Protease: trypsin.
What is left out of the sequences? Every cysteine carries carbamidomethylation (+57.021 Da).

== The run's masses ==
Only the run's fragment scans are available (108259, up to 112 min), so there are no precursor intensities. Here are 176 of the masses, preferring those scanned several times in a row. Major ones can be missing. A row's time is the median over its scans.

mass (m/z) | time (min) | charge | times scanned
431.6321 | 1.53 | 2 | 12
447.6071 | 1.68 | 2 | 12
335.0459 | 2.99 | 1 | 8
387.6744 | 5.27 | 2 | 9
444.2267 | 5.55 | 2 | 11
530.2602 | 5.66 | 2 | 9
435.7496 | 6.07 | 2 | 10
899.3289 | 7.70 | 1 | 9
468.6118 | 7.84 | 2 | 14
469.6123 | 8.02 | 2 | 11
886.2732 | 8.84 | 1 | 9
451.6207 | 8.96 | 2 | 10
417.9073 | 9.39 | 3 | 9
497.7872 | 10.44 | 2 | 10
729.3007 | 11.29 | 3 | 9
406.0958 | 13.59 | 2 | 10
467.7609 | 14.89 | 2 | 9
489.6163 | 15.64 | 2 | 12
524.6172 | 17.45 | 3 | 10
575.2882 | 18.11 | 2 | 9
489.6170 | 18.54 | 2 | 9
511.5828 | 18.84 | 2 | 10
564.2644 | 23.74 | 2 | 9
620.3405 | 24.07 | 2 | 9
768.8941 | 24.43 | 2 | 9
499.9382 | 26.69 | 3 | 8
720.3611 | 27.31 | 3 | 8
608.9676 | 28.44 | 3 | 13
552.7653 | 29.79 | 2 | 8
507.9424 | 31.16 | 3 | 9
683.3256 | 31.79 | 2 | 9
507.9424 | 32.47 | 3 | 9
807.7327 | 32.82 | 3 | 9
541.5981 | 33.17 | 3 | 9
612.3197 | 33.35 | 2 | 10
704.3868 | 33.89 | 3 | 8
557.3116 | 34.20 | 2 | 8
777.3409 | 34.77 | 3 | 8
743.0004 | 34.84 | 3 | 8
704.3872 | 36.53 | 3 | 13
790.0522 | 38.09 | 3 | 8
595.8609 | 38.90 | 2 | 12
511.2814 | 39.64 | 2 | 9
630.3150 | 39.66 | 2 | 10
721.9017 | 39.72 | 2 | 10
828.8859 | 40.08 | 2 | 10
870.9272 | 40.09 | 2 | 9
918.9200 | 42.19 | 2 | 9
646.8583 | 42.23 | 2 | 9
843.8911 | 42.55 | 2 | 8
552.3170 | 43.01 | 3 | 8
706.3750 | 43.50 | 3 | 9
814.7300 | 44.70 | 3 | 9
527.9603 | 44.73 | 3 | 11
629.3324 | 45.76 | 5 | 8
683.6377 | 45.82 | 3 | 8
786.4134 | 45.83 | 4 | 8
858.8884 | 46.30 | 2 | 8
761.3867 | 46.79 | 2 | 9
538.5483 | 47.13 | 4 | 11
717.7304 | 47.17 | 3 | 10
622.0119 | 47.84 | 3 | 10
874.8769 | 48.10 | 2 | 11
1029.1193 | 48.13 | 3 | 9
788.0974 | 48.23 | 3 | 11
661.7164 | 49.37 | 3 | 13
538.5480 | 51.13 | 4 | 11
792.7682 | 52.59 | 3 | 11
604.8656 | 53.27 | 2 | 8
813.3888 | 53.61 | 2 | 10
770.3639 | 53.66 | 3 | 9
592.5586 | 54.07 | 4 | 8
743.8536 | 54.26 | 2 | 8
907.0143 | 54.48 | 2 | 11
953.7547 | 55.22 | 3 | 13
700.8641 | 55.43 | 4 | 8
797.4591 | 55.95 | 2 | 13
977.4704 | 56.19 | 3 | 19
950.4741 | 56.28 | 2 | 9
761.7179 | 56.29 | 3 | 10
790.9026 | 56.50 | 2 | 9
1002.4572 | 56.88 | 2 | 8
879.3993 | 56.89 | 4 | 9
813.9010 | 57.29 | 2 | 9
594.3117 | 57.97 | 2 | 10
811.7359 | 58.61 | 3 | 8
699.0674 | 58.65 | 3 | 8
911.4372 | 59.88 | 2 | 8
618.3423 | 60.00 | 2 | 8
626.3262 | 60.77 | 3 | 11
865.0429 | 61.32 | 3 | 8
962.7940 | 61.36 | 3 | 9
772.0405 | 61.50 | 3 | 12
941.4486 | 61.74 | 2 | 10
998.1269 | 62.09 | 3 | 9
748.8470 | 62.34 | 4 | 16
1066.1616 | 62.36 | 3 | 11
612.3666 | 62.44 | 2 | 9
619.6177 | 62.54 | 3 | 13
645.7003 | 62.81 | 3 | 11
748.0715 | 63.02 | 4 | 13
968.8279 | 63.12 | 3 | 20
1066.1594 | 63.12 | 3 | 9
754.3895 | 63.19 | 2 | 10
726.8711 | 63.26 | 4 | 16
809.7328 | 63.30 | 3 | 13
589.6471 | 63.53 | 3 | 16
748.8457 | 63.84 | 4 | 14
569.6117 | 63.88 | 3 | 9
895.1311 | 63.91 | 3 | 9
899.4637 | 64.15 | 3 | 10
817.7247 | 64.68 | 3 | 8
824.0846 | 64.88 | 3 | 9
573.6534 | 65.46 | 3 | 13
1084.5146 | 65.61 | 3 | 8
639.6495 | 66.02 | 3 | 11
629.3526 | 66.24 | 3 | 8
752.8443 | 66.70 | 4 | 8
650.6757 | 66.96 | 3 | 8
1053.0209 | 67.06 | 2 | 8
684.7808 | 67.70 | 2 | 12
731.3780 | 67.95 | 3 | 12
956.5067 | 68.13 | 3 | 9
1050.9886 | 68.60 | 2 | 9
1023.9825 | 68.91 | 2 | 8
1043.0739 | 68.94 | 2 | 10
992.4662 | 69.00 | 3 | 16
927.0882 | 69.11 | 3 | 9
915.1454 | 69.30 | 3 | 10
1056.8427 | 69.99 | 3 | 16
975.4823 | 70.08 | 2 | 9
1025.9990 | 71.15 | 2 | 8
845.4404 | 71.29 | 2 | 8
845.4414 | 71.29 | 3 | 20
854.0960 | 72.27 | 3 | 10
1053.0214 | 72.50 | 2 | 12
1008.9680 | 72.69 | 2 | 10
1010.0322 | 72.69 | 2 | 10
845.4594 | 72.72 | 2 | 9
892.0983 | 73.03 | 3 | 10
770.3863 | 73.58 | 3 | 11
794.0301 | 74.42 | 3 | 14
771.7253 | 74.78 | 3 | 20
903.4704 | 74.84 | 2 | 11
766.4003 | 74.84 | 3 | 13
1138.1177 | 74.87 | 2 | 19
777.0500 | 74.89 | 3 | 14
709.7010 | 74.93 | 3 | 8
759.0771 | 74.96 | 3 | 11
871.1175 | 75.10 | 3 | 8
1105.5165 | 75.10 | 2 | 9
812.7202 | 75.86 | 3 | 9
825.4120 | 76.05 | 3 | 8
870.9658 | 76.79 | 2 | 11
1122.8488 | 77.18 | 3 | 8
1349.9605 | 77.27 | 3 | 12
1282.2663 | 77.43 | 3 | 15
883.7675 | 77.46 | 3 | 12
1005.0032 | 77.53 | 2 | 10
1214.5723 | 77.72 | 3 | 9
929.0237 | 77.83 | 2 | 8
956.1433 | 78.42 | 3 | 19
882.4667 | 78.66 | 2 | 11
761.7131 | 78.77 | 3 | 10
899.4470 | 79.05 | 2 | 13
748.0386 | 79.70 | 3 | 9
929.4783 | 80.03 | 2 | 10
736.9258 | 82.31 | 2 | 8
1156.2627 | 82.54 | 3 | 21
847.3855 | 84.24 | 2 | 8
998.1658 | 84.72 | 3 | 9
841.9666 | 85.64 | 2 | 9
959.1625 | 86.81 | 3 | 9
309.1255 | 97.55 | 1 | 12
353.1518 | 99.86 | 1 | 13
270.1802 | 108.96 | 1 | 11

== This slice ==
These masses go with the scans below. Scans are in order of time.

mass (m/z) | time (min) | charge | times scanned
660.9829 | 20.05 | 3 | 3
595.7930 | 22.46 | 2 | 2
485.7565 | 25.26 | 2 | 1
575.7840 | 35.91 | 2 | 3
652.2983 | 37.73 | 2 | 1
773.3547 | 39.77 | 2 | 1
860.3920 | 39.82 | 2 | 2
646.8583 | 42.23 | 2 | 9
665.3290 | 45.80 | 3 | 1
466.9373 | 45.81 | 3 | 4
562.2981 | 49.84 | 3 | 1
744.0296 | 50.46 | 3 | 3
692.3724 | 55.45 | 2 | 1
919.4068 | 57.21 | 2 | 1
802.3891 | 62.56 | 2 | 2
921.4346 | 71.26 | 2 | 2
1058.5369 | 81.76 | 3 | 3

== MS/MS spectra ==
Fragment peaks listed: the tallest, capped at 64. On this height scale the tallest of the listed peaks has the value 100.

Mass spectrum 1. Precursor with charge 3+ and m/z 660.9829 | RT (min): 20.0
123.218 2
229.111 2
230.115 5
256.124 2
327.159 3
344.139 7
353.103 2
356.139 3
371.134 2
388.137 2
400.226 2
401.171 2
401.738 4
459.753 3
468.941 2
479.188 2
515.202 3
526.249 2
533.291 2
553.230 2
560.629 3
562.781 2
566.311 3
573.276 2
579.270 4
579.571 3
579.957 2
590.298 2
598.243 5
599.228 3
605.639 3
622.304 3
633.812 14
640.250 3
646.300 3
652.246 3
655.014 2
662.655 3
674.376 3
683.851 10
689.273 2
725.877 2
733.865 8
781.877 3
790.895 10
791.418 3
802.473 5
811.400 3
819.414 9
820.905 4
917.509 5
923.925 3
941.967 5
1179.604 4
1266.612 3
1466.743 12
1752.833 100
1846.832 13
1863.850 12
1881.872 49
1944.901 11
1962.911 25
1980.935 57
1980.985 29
Top candidate: VEDGNTVSDFDKEEIKR (confidence 0.99)
Assigned peaks: 1752.833 -> y15; 1980.935 -> precursor; 1881.872 -> y16; 633.812 -> y10^2; 1466.743 -> y12; 1863.850 -> y16-H2O; 790.895 -> y13^2; 819.414 -> y14^2; 733.865 -> y12^2; 344.139 -> b3; 917.509 -> y7; 802.473 -> y6; 598.243 -> b6-H2O; 1179.604 -> y9; 401.738 -> y6^2; 1266.612 -> y10; 781.877 -> y13-H2O^2; 599.228 -> b6-NH3; 674.376 -> y5; 515.202 -> b5; 590.298 -> y9^2; 401.171 -> b4

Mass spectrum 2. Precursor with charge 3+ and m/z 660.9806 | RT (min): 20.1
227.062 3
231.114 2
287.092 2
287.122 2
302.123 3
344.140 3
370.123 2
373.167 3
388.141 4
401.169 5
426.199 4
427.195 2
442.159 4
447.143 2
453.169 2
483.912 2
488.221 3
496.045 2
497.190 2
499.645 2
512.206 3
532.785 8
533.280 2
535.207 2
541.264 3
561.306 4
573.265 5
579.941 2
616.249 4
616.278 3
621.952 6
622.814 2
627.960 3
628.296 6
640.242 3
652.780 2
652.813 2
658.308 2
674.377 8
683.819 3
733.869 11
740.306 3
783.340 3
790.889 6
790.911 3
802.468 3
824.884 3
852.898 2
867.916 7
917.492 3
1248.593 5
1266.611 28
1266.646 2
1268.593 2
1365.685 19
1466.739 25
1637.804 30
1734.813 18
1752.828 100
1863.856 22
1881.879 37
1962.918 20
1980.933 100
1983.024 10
The same precursor as scan 1 and at about the same time. Recurring here: scan 1's y5, y6, y7, y12, y12^2, y13^2, y15 and y16.
Top candidate: VEDGNTVSDFDKEEIKR (confidence 0.99)
Assigned peaks: 1752.828 -> y15; 1980.933 -> precursor; 1881.879 -> y16; 1637.804 -> y14; 1466.739 -> y12; 1863.856 -> y16-H2O; 1365.685 -> y11; 1734.813 -> y15-H2O; 733.869 -> y12^2; 674.377 -> y5; 532.785 -> y8^2; 867.916 -> y15-H2O^2; 790.889 -> y13^2; 1248.593 -> y10-H2O; 401.169 -> b4; 388.141 -> internal DGNT; 616.249 -> b6; 783.340 -> b14^2; 802.468 -> y6; 917.492 -> y7; 344.140 -> b3; 373.167 -> a4; 627.960 -> y16^3; 497.190 -> b5-H2O; 1266.646 -> y10

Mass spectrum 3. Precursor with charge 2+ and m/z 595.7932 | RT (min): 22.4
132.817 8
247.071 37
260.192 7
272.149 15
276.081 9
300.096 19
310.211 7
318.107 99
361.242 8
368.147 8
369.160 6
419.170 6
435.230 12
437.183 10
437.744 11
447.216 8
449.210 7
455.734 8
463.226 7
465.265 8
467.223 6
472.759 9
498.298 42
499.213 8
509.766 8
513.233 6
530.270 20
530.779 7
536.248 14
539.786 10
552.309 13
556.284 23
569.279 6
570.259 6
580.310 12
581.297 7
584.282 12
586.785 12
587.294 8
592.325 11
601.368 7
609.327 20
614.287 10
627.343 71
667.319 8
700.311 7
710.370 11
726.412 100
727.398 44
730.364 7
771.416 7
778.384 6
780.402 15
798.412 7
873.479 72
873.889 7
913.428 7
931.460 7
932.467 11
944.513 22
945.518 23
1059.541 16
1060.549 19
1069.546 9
Top candidate: MDAFVEHTIK (confidence 0.99)
Assigned peaks: 726.412 -> y6; 318.107 -> b3; 873.479 -> y7; 627.343 -> y5; 498.298 -> y4; 247.071 -> b2; 945.518 -> y8+i; 944.513 -> y8; 609.327 -> y5-H2O; 530.270 -> y9^2; 300.096 -> b3-H2O; 1060.549 -> y9+i; 1059.541 -> y9; 586.785 -> precursor-H2O^2; 472.759 -> y8^2; 361.242 -> y3; 260.192 -> y2; 467.223 -> internal VEHT

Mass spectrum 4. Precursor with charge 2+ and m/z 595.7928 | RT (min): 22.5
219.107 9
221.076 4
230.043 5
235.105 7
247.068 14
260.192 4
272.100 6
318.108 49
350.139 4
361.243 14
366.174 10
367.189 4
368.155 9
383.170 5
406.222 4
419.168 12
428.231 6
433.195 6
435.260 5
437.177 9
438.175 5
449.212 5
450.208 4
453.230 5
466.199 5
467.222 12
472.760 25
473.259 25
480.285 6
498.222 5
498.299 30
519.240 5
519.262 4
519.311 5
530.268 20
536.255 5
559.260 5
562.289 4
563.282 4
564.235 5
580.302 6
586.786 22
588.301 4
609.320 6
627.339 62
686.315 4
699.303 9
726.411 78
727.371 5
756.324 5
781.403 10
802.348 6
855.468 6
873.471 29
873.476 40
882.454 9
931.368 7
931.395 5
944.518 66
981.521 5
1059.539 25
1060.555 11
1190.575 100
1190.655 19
Same precursor as scan 3 and at about the same time. Recurring here: scan 3's y4, y5, y6, y7, y8, y8^2, y9 and y9^2.
Top candidate: MDAFVEHTIK (confidence 0.99)
Assigned peaks: 1190.575 -> precursor; 726.411 -> y6; 944.518 -> y8; 627.339 -> y5; 318.108 -> b3; 873.476 -> y7; 498.299 -> y4; 473.259 -> y8^2+i; 1059.539 -> y9; 472.760 -> y8^2; 586.786 -> precursor-H2O^2; 530.268 -> y9^2; 247.068 -> b2; 361.243 -> y3; 467.222 -> internal VEHT; 366.174 -> internal VEH; 368.155 -> internal EHT; 480.285 -> y4-H2O; 855.468 -> y7-H2O; 428.231 -> y7-H2O^2; 609.320 -> y5-H2O; 931.395 -> b8; 564.235 -> b5; 466.199 -> b8^2; 260.192 -> y2

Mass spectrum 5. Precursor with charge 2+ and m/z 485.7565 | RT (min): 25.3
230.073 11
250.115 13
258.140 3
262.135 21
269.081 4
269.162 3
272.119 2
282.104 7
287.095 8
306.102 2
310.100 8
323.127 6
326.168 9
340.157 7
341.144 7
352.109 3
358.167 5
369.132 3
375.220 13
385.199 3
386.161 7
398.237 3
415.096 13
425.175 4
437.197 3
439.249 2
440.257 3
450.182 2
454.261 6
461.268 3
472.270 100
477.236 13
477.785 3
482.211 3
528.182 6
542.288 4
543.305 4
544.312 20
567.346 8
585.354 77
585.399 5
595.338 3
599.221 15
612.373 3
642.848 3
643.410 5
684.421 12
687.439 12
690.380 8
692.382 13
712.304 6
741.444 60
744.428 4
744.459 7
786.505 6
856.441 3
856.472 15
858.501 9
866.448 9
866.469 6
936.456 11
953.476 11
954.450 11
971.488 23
Top candidate: NDGVLPIDK (confidence 0.99)
Assigned peaks: 472.270 -> y4; 585.354 -> y5; 741.444 -> y7; 262.135 -> y2; 856.472 -> y8; 375.220 -> y3; 684.421 -> y6; 230.073 -> b2; 326.168 -> internal PID; 287.095 -> b3; 567.346 -> y5-H2O; 386.161 -> b4; 454.261 -> y4-H2O; 358.167 -> a4; 269.081 -> b3-H2O; 482.211 -> b5-NH3; 369.132 -> b4-NH3; 439.249 -> internal LPID; 272.119 -> internal DGV

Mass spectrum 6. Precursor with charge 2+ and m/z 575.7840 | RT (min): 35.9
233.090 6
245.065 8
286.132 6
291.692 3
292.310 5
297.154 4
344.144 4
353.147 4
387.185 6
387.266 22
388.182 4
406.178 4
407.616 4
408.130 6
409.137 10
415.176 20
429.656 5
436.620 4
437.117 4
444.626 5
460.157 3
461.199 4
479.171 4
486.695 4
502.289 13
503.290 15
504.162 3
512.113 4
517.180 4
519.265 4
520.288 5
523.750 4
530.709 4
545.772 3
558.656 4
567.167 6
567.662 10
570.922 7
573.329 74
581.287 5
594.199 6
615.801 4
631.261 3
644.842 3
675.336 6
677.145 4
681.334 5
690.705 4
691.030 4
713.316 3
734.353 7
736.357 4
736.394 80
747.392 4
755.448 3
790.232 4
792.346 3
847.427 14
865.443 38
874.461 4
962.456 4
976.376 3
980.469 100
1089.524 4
Top candidate: AVDEYADVLR (confidence 0.99)
Assigned peaks: 980.469 -> y8; 736.394 -> y6; 573.329 -> y5; 865.443 -> y7; 387.266 -> y3; 415.176 -> b4; 847.427 -> y7-H2O; 502.289 -> y4; 387.185 -> a4; 286.132 -> b3; 479.171 -> internal DEYA; 344.144 -> internal VDE; 962.456 -> y8-H2O; 631.261 -> b6-H2O

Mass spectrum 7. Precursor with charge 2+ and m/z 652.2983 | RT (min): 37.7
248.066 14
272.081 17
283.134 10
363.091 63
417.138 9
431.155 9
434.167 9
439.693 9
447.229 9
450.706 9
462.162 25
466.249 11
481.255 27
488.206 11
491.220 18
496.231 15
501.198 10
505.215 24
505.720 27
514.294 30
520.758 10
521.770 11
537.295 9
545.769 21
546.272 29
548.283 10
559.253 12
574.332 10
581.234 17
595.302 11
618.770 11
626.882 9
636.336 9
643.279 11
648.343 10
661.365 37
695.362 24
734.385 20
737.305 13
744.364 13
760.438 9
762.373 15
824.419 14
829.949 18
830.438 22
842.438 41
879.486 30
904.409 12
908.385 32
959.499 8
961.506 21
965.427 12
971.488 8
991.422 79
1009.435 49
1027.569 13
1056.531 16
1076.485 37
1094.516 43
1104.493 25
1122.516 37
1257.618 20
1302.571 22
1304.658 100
Top candidate: SCDVFKGNTLY (confidence 0.99)
Assigned peaks: 991.422 -> b9-H2O; 363.091 -> b3; 1009.435 -> b9; 1094.516 -> a10; 842.438 -> y7; 1122.516 -> b10; 908.385 -> b8; 505.720 -> b9^2+i; 462.162 -> b4; 1104.493 -> b10-H2O; 505.215 -> b9^2; 695.362 -> y6; 1056.531 -> y9; 248.066 -> b2; 824.419 -> y7-H2O; 447.229 -> internal FKGN; 434.167 -> a4

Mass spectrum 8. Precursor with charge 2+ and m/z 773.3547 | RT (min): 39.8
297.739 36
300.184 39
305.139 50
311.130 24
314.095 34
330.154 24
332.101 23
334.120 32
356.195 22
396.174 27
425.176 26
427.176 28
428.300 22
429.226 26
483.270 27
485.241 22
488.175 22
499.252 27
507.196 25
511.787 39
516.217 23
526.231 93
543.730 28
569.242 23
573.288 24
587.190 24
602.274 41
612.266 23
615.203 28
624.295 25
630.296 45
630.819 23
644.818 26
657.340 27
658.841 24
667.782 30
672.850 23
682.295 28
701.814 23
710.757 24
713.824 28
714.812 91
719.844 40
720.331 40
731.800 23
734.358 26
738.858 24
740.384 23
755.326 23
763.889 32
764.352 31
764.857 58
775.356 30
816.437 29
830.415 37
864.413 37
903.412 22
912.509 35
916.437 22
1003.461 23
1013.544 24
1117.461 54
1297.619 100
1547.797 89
Top candidate: VLSEDGSEVHIMET (confidence 0.35)
Assigned peaks: 1297.619 -> b12; 714.812 -> y13-H2O^2; 764.857 -> precursor-NH3^2; 1117.461 -> y10; 630.296 -> y5; 764.352 -> precursor-H2O^2; 713.824 -> b13^2; 916.437 -> b9

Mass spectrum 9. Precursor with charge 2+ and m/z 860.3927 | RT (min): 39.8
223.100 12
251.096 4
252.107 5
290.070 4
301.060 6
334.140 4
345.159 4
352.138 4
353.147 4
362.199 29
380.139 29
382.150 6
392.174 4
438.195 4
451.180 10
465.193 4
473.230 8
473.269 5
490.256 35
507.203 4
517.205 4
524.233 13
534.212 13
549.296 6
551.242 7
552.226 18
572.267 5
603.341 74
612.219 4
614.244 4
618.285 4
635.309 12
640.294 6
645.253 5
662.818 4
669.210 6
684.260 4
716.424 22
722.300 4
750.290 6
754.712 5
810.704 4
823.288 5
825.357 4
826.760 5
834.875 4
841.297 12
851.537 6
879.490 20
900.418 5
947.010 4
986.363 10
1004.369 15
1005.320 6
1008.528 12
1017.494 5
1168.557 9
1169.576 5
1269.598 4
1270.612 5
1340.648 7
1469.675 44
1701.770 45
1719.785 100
Top candidate: SYEATCEYILQNTK (confidence 0.99)
Assigned peaks: 1719.785 -> precursor; 603.341 -> y5; 1469.675 -> y12; 490.256 -> y4; 362.199 -> y3; 380.139 -> b3; 716.424 -> y6; 879.490 -> y7; 552.226 -> b5; 1004.369 -> b8; 534.212 -> b5-H2O; 524.233 -> a5; 635.309 -> y10^2; 1008.528 -> y8; 841.297 -> b7; 451.180 -> b4; 986.363 -> b8-H2O; 1168.557 -> y9; 473.230 -> y4-NH3; 1340.648 -> y11; 823.288 -> b7-H2O; 251.096 -> b2; 1269.598 -> y10; 465.193 -> internal YEAT

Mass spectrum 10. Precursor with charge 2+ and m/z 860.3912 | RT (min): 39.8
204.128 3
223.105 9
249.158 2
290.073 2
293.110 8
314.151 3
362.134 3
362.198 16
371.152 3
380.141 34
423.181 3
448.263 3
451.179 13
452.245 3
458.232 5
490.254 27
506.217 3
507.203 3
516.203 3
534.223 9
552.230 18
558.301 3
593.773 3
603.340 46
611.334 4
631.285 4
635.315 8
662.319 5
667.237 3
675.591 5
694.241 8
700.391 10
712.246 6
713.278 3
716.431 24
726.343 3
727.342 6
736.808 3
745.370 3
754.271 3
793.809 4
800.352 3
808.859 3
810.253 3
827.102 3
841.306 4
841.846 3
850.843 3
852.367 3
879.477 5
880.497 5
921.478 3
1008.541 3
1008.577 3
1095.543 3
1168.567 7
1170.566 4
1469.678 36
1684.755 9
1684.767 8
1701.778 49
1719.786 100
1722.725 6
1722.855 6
Same precursor as scan 9 and at about the same time. Recurring here: scan 9's y4, y5, y6, y7, y8, y9, y10^2 and y12.
Top candidate: SYEATCEYILQNTK (confidence 0.99)
Assigned peaks: 1719.786 -> precursor; 603.340 -> y5; 1469.678 -> y12; 380.141 -> b3; 490.254 -> y4; 716.431 -> y6; 552.230 -> b5; 362.198 -> y3; 451.179 -> b4; 223.105 -> a2; 534.223 -> b5-H2O; 694.241 -> b6-H2O; 635.315 -> y10^2; 293.110 -> internal YE; 1168.567 -> y9; 712.246 -> b6; 662.319 -> y11-NH3^2; 879.477 -> y7; 841.306 -> b7; 1008.541 -> y8; 362.134 -> b3-H2O; 423.181 -> a4; 726.343 -> y12-H2O^2

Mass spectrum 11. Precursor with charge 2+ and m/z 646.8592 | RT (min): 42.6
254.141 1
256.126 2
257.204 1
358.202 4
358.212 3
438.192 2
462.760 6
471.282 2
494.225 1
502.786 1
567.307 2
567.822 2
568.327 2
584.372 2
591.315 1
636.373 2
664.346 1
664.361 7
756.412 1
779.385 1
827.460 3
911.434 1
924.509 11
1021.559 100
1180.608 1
Top candidate: ASLPPAGDILPNK (confidence 0.99)
Assigned peaks: 1021.559 -> y10; 924.509 -> y9; 462.760 -> y9^2; 827.460 -> y8; 358.212 -> y3; 471.282 -> y4; 438.192 -> internal PPAGD; 567.307 -> internal PAGDIL; 567.822 -> y11^2; 584.372 -> y5; 756.412 -> y7

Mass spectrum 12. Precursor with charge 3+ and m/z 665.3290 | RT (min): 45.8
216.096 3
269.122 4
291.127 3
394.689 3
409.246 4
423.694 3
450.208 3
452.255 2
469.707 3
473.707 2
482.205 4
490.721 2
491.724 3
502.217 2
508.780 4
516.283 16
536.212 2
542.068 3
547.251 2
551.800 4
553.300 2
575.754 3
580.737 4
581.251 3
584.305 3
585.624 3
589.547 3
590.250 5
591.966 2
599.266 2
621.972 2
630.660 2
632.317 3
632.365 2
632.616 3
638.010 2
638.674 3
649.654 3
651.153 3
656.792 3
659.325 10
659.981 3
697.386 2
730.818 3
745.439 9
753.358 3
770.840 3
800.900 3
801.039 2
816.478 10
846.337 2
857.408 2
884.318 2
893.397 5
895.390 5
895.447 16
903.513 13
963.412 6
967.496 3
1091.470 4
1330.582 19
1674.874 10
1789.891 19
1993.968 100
Top candidate: GFDTERDAAQSALDELKK (confidence 0.90)
Assigned peaks: 1993.968 -> precursor; 1789.891 -> y16; 895.447 -> y16^2; 516.283 -> y9^2; 903.513 -> y8; 1674.874 -> y15; 659.325 -> precursor-H2O^3; 816.478 -> y7; 745.439 -> y6; 963.412 -> b9; 551.800 -> y10^2; 482.205 -> b9^2; 1091.470 -> b10; 581.251 -> b11-NH3^2; 730.818 -> b14-NH3^2; 452.255 -> y8^2; 473.707 -> b9-NH3^2; 632.365 -> y5

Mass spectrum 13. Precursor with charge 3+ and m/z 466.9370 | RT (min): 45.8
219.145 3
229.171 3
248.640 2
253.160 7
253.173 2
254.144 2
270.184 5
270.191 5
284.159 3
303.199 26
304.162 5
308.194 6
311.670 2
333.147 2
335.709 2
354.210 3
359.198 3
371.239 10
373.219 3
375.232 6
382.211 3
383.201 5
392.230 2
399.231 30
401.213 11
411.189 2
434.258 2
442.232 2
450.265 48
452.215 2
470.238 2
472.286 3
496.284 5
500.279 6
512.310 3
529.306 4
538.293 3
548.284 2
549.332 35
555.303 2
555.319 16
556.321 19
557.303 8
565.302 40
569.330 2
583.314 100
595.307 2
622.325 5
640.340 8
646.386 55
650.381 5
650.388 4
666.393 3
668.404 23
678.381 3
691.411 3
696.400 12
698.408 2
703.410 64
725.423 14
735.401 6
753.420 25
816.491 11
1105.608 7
Top candidate: LREPSLGPVFGVK (confidence 0.99)
Assigned peaks: 583.314 -> b5; 703.410 -> y7; 646.386 -> y6; 450.265 -> y4; 565.302 -> b5-H2O; 549.332 -> y5; 399.231 -> b3; 303.199 -> y3; 753.420 -> b7; 668.404 -> a6; 555.319 -> a5; 725.423 -> a7; 696.400 -> b6; 401.213 -> internal GPVF; 816.491 -> y8; 371.239 -> a3; 253.160 -> b2-NH3; 735.401 -> b7-H2O; 500.279 -> internal PVFGV; 304.162 -> internal VFG; 383.201 -> internal REP; 496.284 -> b4; 270.191 -> b2; 382.211 -> b3-NH3; 678.381 -> b6-H2O; 248.640 -> b4^2

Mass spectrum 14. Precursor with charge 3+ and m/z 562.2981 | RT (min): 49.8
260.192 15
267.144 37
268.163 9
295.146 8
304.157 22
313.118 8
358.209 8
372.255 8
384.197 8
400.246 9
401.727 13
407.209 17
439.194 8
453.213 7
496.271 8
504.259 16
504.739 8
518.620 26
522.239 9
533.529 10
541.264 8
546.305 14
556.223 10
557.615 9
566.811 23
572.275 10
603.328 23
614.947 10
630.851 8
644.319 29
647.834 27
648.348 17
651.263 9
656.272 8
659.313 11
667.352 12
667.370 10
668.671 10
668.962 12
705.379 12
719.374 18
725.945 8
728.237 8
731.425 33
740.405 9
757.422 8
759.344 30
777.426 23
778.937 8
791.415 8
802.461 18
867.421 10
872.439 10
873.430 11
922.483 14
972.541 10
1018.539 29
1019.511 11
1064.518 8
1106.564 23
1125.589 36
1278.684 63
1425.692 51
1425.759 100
Top candidate: MKFFIDTAKVEDIK (confidence 0.99)
Assigned peaks: 1425.759 -> y12; 1278.684 -> y11; 1425.692 -> b12; 731.425 -> y6; 1018.539 -> y9; 518.620 -> y13^3; 603.328 -> y5; 777.426 -> y13^2; 802.461 -> y7; 407.209 -> b3; 504.259 -> y4; 260.192 -> y2; 401.727 -> y7^2; 667.370 -> b5; 630.851 -> y11-H2O^2

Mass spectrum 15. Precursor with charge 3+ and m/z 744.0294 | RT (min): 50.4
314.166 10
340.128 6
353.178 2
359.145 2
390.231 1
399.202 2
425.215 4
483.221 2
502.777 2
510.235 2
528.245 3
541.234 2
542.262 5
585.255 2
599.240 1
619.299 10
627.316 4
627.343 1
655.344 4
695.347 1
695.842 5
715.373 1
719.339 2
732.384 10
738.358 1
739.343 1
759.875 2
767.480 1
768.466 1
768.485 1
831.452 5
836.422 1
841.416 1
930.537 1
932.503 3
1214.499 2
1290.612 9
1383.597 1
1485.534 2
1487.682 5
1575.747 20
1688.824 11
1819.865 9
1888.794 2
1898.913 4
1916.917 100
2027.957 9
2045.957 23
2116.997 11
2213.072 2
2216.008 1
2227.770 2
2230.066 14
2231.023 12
Top candidate: IAEPMLGEVGDDATVINDDKK (confidence 0.99)
Assigned peaks: 1916.917 -> y18; 2045.957 -> y19; 1575.747 -> y15; 2230.066 -> precursor; 2116.997 -> y20; 1688.824 -> y16; 619.299 -> y5; 732.384 -> y6; 314.166 -> b3; 1290.612 -> y12; 2027.957 -> y19-H2O; 1819.865 -> y17; 831.452 -> y7; 542.262 -> b5; 655.344 -> b6; 627.316 -> internal PMLGEV; 1898.913 -> y18-H2O; 528.245 -> internal PMLGE; 932.503 -> y8; 399.202 -> internal PMLG; 841.416 -> b8; 738.358 -> precursor-NH3^3; 390.231 -> y3; 695.347 -> y13^2

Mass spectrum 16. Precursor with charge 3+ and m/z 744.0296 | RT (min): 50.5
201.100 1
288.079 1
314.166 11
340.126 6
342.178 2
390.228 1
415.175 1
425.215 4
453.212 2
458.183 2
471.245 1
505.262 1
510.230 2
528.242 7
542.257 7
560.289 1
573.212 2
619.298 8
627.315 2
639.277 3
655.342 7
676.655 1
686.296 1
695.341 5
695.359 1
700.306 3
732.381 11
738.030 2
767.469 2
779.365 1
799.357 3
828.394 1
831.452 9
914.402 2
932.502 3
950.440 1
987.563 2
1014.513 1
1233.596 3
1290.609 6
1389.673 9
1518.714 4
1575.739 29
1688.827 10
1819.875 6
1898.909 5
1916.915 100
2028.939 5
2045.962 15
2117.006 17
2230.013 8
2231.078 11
Same precursor as scan 15 and at about the same time. Recurring here: scan 15's y12, y13^2, y15, y16, y17, y18, y19 and y20.
Top candidate: IAEPMLGEVGDDATVINDDKK (confidence 0.99)
Assigned peaks: 1916.915 -> y18; 1575.739 -> y15; 2117.006 -> y20; 2045.962 -> y19; 314.166 -> b3; 732.381 -> y6; 1688.827 -> y16; 831.452 -> y7; 1389.673 -> y13; 619.298 -> y5; 655.342 -> b6; 542.257 -> b5; 528.242 -> internal PMLGE; 1819.875 -> y17; 1290.609 -> y12; 2028.939 -> y19-NH3; 695.341 -> y13^2; 1898.909 -> y18-H2O; 1518.714 -> y14; 932.502 -> y8; 1233.596 -> y11; 627.315 -> internal PMLGEV; 738.030 -> precursor-H2O^3; 458.183 -> internal INDD; 505.262 -> y4; 288.079 -> internal GDD; 390.228 -> y3; 779.365 -> y15-H2O^2; 950.440 -> y18-NH3^2

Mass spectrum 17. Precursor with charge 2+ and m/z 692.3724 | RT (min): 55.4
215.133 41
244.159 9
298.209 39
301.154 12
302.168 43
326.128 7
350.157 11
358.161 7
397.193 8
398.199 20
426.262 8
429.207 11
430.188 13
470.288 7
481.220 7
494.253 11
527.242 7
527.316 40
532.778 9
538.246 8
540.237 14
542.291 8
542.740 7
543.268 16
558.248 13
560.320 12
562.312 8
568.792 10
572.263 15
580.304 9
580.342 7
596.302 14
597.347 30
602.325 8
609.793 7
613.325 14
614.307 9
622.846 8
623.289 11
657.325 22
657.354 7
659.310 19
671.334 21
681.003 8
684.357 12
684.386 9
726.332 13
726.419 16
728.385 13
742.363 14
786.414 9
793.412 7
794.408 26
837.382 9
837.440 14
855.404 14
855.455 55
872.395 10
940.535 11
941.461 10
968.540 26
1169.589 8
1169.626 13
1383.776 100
Top candidate: AILQTAQELNSPV (confidence 0.99)
Assigned peaks: 855.455 -> b8; 302.168 -> y3; 527.316 -> b5; 298.209 -> b3; 968.540 -> b9; 398.199 -> y4-H2O; 726.419 -> b7; 837.440 -> b8-H2O; 1169.626 -> b11; 429.207 -> internal QTAQ; 941.461 -> y9-NH3; 786.414 -> y7; 580.342 -> b6-H2O

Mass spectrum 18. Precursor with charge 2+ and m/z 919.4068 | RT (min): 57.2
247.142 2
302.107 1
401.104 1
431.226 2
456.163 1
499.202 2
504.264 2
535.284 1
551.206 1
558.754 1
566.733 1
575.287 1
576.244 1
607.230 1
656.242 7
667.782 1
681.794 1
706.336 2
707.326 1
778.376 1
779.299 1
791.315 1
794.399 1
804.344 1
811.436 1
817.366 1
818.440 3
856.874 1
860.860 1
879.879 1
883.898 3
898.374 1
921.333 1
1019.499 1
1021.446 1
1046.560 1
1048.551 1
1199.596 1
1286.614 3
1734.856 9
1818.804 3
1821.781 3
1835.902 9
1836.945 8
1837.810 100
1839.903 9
Top candidate: APNDEEYEIAMADLEK (confidence 0.90)
Assigned peaks: 1837.810 -> precursor; 656.242 -> b6; 883.898 -> y15^2; 504.264 -> y4; 706.336 -> y6; 575.287 -> y5; 1019.499 -> y9

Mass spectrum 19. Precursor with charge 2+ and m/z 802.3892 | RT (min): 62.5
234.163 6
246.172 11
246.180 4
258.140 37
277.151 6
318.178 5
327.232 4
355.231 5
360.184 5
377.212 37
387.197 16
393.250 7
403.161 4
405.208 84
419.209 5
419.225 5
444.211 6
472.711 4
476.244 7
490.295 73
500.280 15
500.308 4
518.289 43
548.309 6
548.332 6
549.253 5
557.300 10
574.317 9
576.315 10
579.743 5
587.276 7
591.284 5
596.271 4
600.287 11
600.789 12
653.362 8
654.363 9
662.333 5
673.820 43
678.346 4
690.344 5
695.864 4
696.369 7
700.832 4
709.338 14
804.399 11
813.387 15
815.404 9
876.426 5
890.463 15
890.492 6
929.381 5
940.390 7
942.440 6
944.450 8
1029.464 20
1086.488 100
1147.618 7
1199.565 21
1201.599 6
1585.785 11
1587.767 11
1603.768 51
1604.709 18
Top candidate: SVAFIGSECYPFVK (confidence 0.99)
Assigned peaks: 1086.488 -> y9; 405.208 -> b4; 490.295 -> y4; 1603.768 -> precursor; 673.820 -> y11^2; 518.289 -> b5; 258.140 -> b3; 377.212 -> a4; 1199.565 -> y10; 1029.464 -> y8; 387.197 -> b4-H2O; 813.387 -> y6; 500.280 -> b5-H2O; 709.338 -> y12^2; 600.789 -> y10^2+i; 600.287 -> y10^2; 557.300 -> b6-H2O; 653.362 -> y5; 393.250 -> y3; 942.440 -> y7; 662.333 -> b7; 318.178 -> internal VAF; 591.284 -> y10-H2O^2; 700.832 -> y12-NH3^2; 246.180 -> y2

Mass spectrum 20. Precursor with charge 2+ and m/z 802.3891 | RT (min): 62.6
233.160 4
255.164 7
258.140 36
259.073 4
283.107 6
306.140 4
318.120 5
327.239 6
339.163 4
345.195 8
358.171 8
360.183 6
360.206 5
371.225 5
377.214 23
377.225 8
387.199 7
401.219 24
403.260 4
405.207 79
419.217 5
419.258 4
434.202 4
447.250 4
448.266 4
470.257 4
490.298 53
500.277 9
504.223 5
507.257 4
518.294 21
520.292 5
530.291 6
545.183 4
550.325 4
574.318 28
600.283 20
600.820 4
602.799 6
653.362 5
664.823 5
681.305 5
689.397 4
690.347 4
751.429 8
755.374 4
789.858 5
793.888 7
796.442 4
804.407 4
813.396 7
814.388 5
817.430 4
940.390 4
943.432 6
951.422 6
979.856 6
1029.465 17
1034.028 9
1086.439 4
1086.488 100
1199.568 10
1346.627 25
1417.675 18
The same precursor as scan 19 and at about the same time. Shared peaks include that scan's b5, y4, y5, y6, y8, y9, y10 and y10^2.
Top candidate: SVAFIGSECYPFVK (confidence 0.99)
Assigned peaks: 1086.488 -> y9; 405.207 -> b4; 490.298 -> y4; 258.140 -> b3; 1346.627 -> y11; 377.214 -> a4; 518.294 -> b5; 600.283 -> y10^2; 1417.675 -> y12; 1029.465 -> y8; 1199.568 -> y10; 500.277 -> b5-H2O; 387.199 -> b4-H2O; 793.888 -> precursor-NH3^2; 813.396 -> y6; 951.422 -> b9; 653.362 -> y5; 664.823 -> y11-H2O^2; 507.257 -> internal YPFV

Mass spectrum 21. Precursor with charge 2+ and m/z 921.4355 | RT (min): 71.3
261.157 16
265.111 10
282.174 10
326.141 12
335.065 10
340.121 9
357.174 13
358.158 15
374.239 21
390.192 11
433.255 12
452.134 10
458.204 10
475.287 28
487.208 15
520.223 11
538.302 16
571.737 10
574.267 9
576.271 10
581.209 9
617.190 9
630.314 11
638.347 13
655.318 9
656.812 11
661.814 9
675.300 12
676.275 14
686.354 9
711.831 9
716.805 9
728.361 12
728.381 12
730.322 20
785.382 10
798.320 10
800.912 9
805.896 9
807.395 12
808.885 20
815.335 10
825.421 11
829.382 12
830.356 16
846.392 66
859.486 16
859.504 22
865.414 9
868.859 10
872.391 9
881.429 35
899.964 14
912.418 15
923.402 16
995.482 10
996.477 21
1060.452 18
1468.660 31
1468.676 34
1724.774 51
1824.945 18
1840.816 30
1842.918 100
Top candidate: FLLYTNENPNNFQEV (confidence 0.85)
Assigned peaks: 1724.774 -> b14; 881.429 -> b7; 374.239 -> b3; 261.157 -> b2; 830.356 -> y7-NH3; 358.158 -> y3-NH3; 912.418 -> precursor-H2O^2; 357.174 -> y3-H2O; 638.347 -> b5; 326.141 -> internal NPN; 829.382 -> y7-H2O

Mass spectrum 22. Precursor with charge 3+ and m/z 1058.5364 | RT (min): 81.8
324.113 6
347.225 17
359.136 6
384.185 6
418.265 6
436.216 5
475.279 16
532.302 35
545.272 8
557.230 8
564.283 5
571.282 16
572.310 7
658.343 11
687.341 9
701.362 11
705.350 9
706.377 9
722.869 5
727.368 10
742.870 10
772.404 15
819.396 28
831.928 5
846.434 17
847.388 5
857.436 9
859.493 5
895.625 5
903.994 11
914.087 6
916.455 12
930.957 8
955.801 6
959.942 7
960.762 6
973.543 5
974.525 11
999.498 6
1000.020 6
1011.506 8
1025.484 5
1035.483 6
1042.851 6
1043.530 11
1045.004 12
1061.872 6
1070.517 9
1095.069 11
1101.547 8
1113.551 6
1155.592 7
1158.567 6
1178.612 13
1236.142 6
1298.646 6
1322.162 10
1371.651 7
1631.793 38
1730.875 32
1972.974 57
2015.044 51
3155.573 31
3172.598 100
Top candidate: IQYGGSVNPATAPDLFVQNDIDGGLVGGASLK (confidence 0.90)
Assigned peaks: 1972.974 -> b19; 2015.044 -> y20; 1631.793 -> b16; 532.302 -> y6; 1730.875 -> b17; 819.396 -> b8; 347.225 -> y3; 475.279 -> y5; 916.455 -> b9; 658.343 -> y14^2; 1043.530 -> y21^2; 705.350 -> b7; 687.341 -> b7-H2O; 1070.517 -> b11-H2O; 1371.651 -> b14; 384.185 -> internal NPAT; 999.498 -> y20-NH3^2; 1298.646 -> y14-NH3; 418.265 -> y4; 973.543 -> y11

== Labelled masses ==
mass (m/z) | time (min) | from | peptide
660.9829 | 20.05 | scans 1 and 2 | VEDGNTVSDFDKEEIKR
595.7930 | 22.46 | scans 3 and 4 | MDAFVEHTIK
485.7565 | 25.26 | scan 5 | NDGVLPIDK
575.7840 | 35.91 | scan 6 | AVDEYADVLR
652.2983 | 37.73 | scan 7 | SCDVFKGNTLY
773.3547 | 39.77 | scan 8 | VLSEDGSEVHIMET (only a guess)
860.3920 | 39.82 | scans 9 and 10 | SYEATCEYILQNTK
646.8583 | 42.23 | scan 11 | ASLPPAGDILPNK
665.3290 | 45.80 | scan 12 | GFDTERDAAQSALDELKK
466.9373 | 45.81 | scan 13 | LREPSLGPVFGVK
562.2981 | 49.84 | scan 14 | MKFFIDTAKVEDIK
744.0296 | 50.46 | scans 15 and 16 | IAEPMLGEVGDDATVINDDKK
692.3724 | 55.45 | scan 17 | AILQTAQELNSPV
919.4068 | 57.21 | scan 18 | APNDEEYEIAMADLEK
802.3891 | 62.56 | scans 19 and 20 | SVAFIGSECYPFVK
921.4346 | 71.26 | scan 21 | FLLYTNENPNNFQEV
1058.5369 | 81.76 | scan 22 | IQYGGSVNPATAPDLFVQNDIDGGLVGGASLK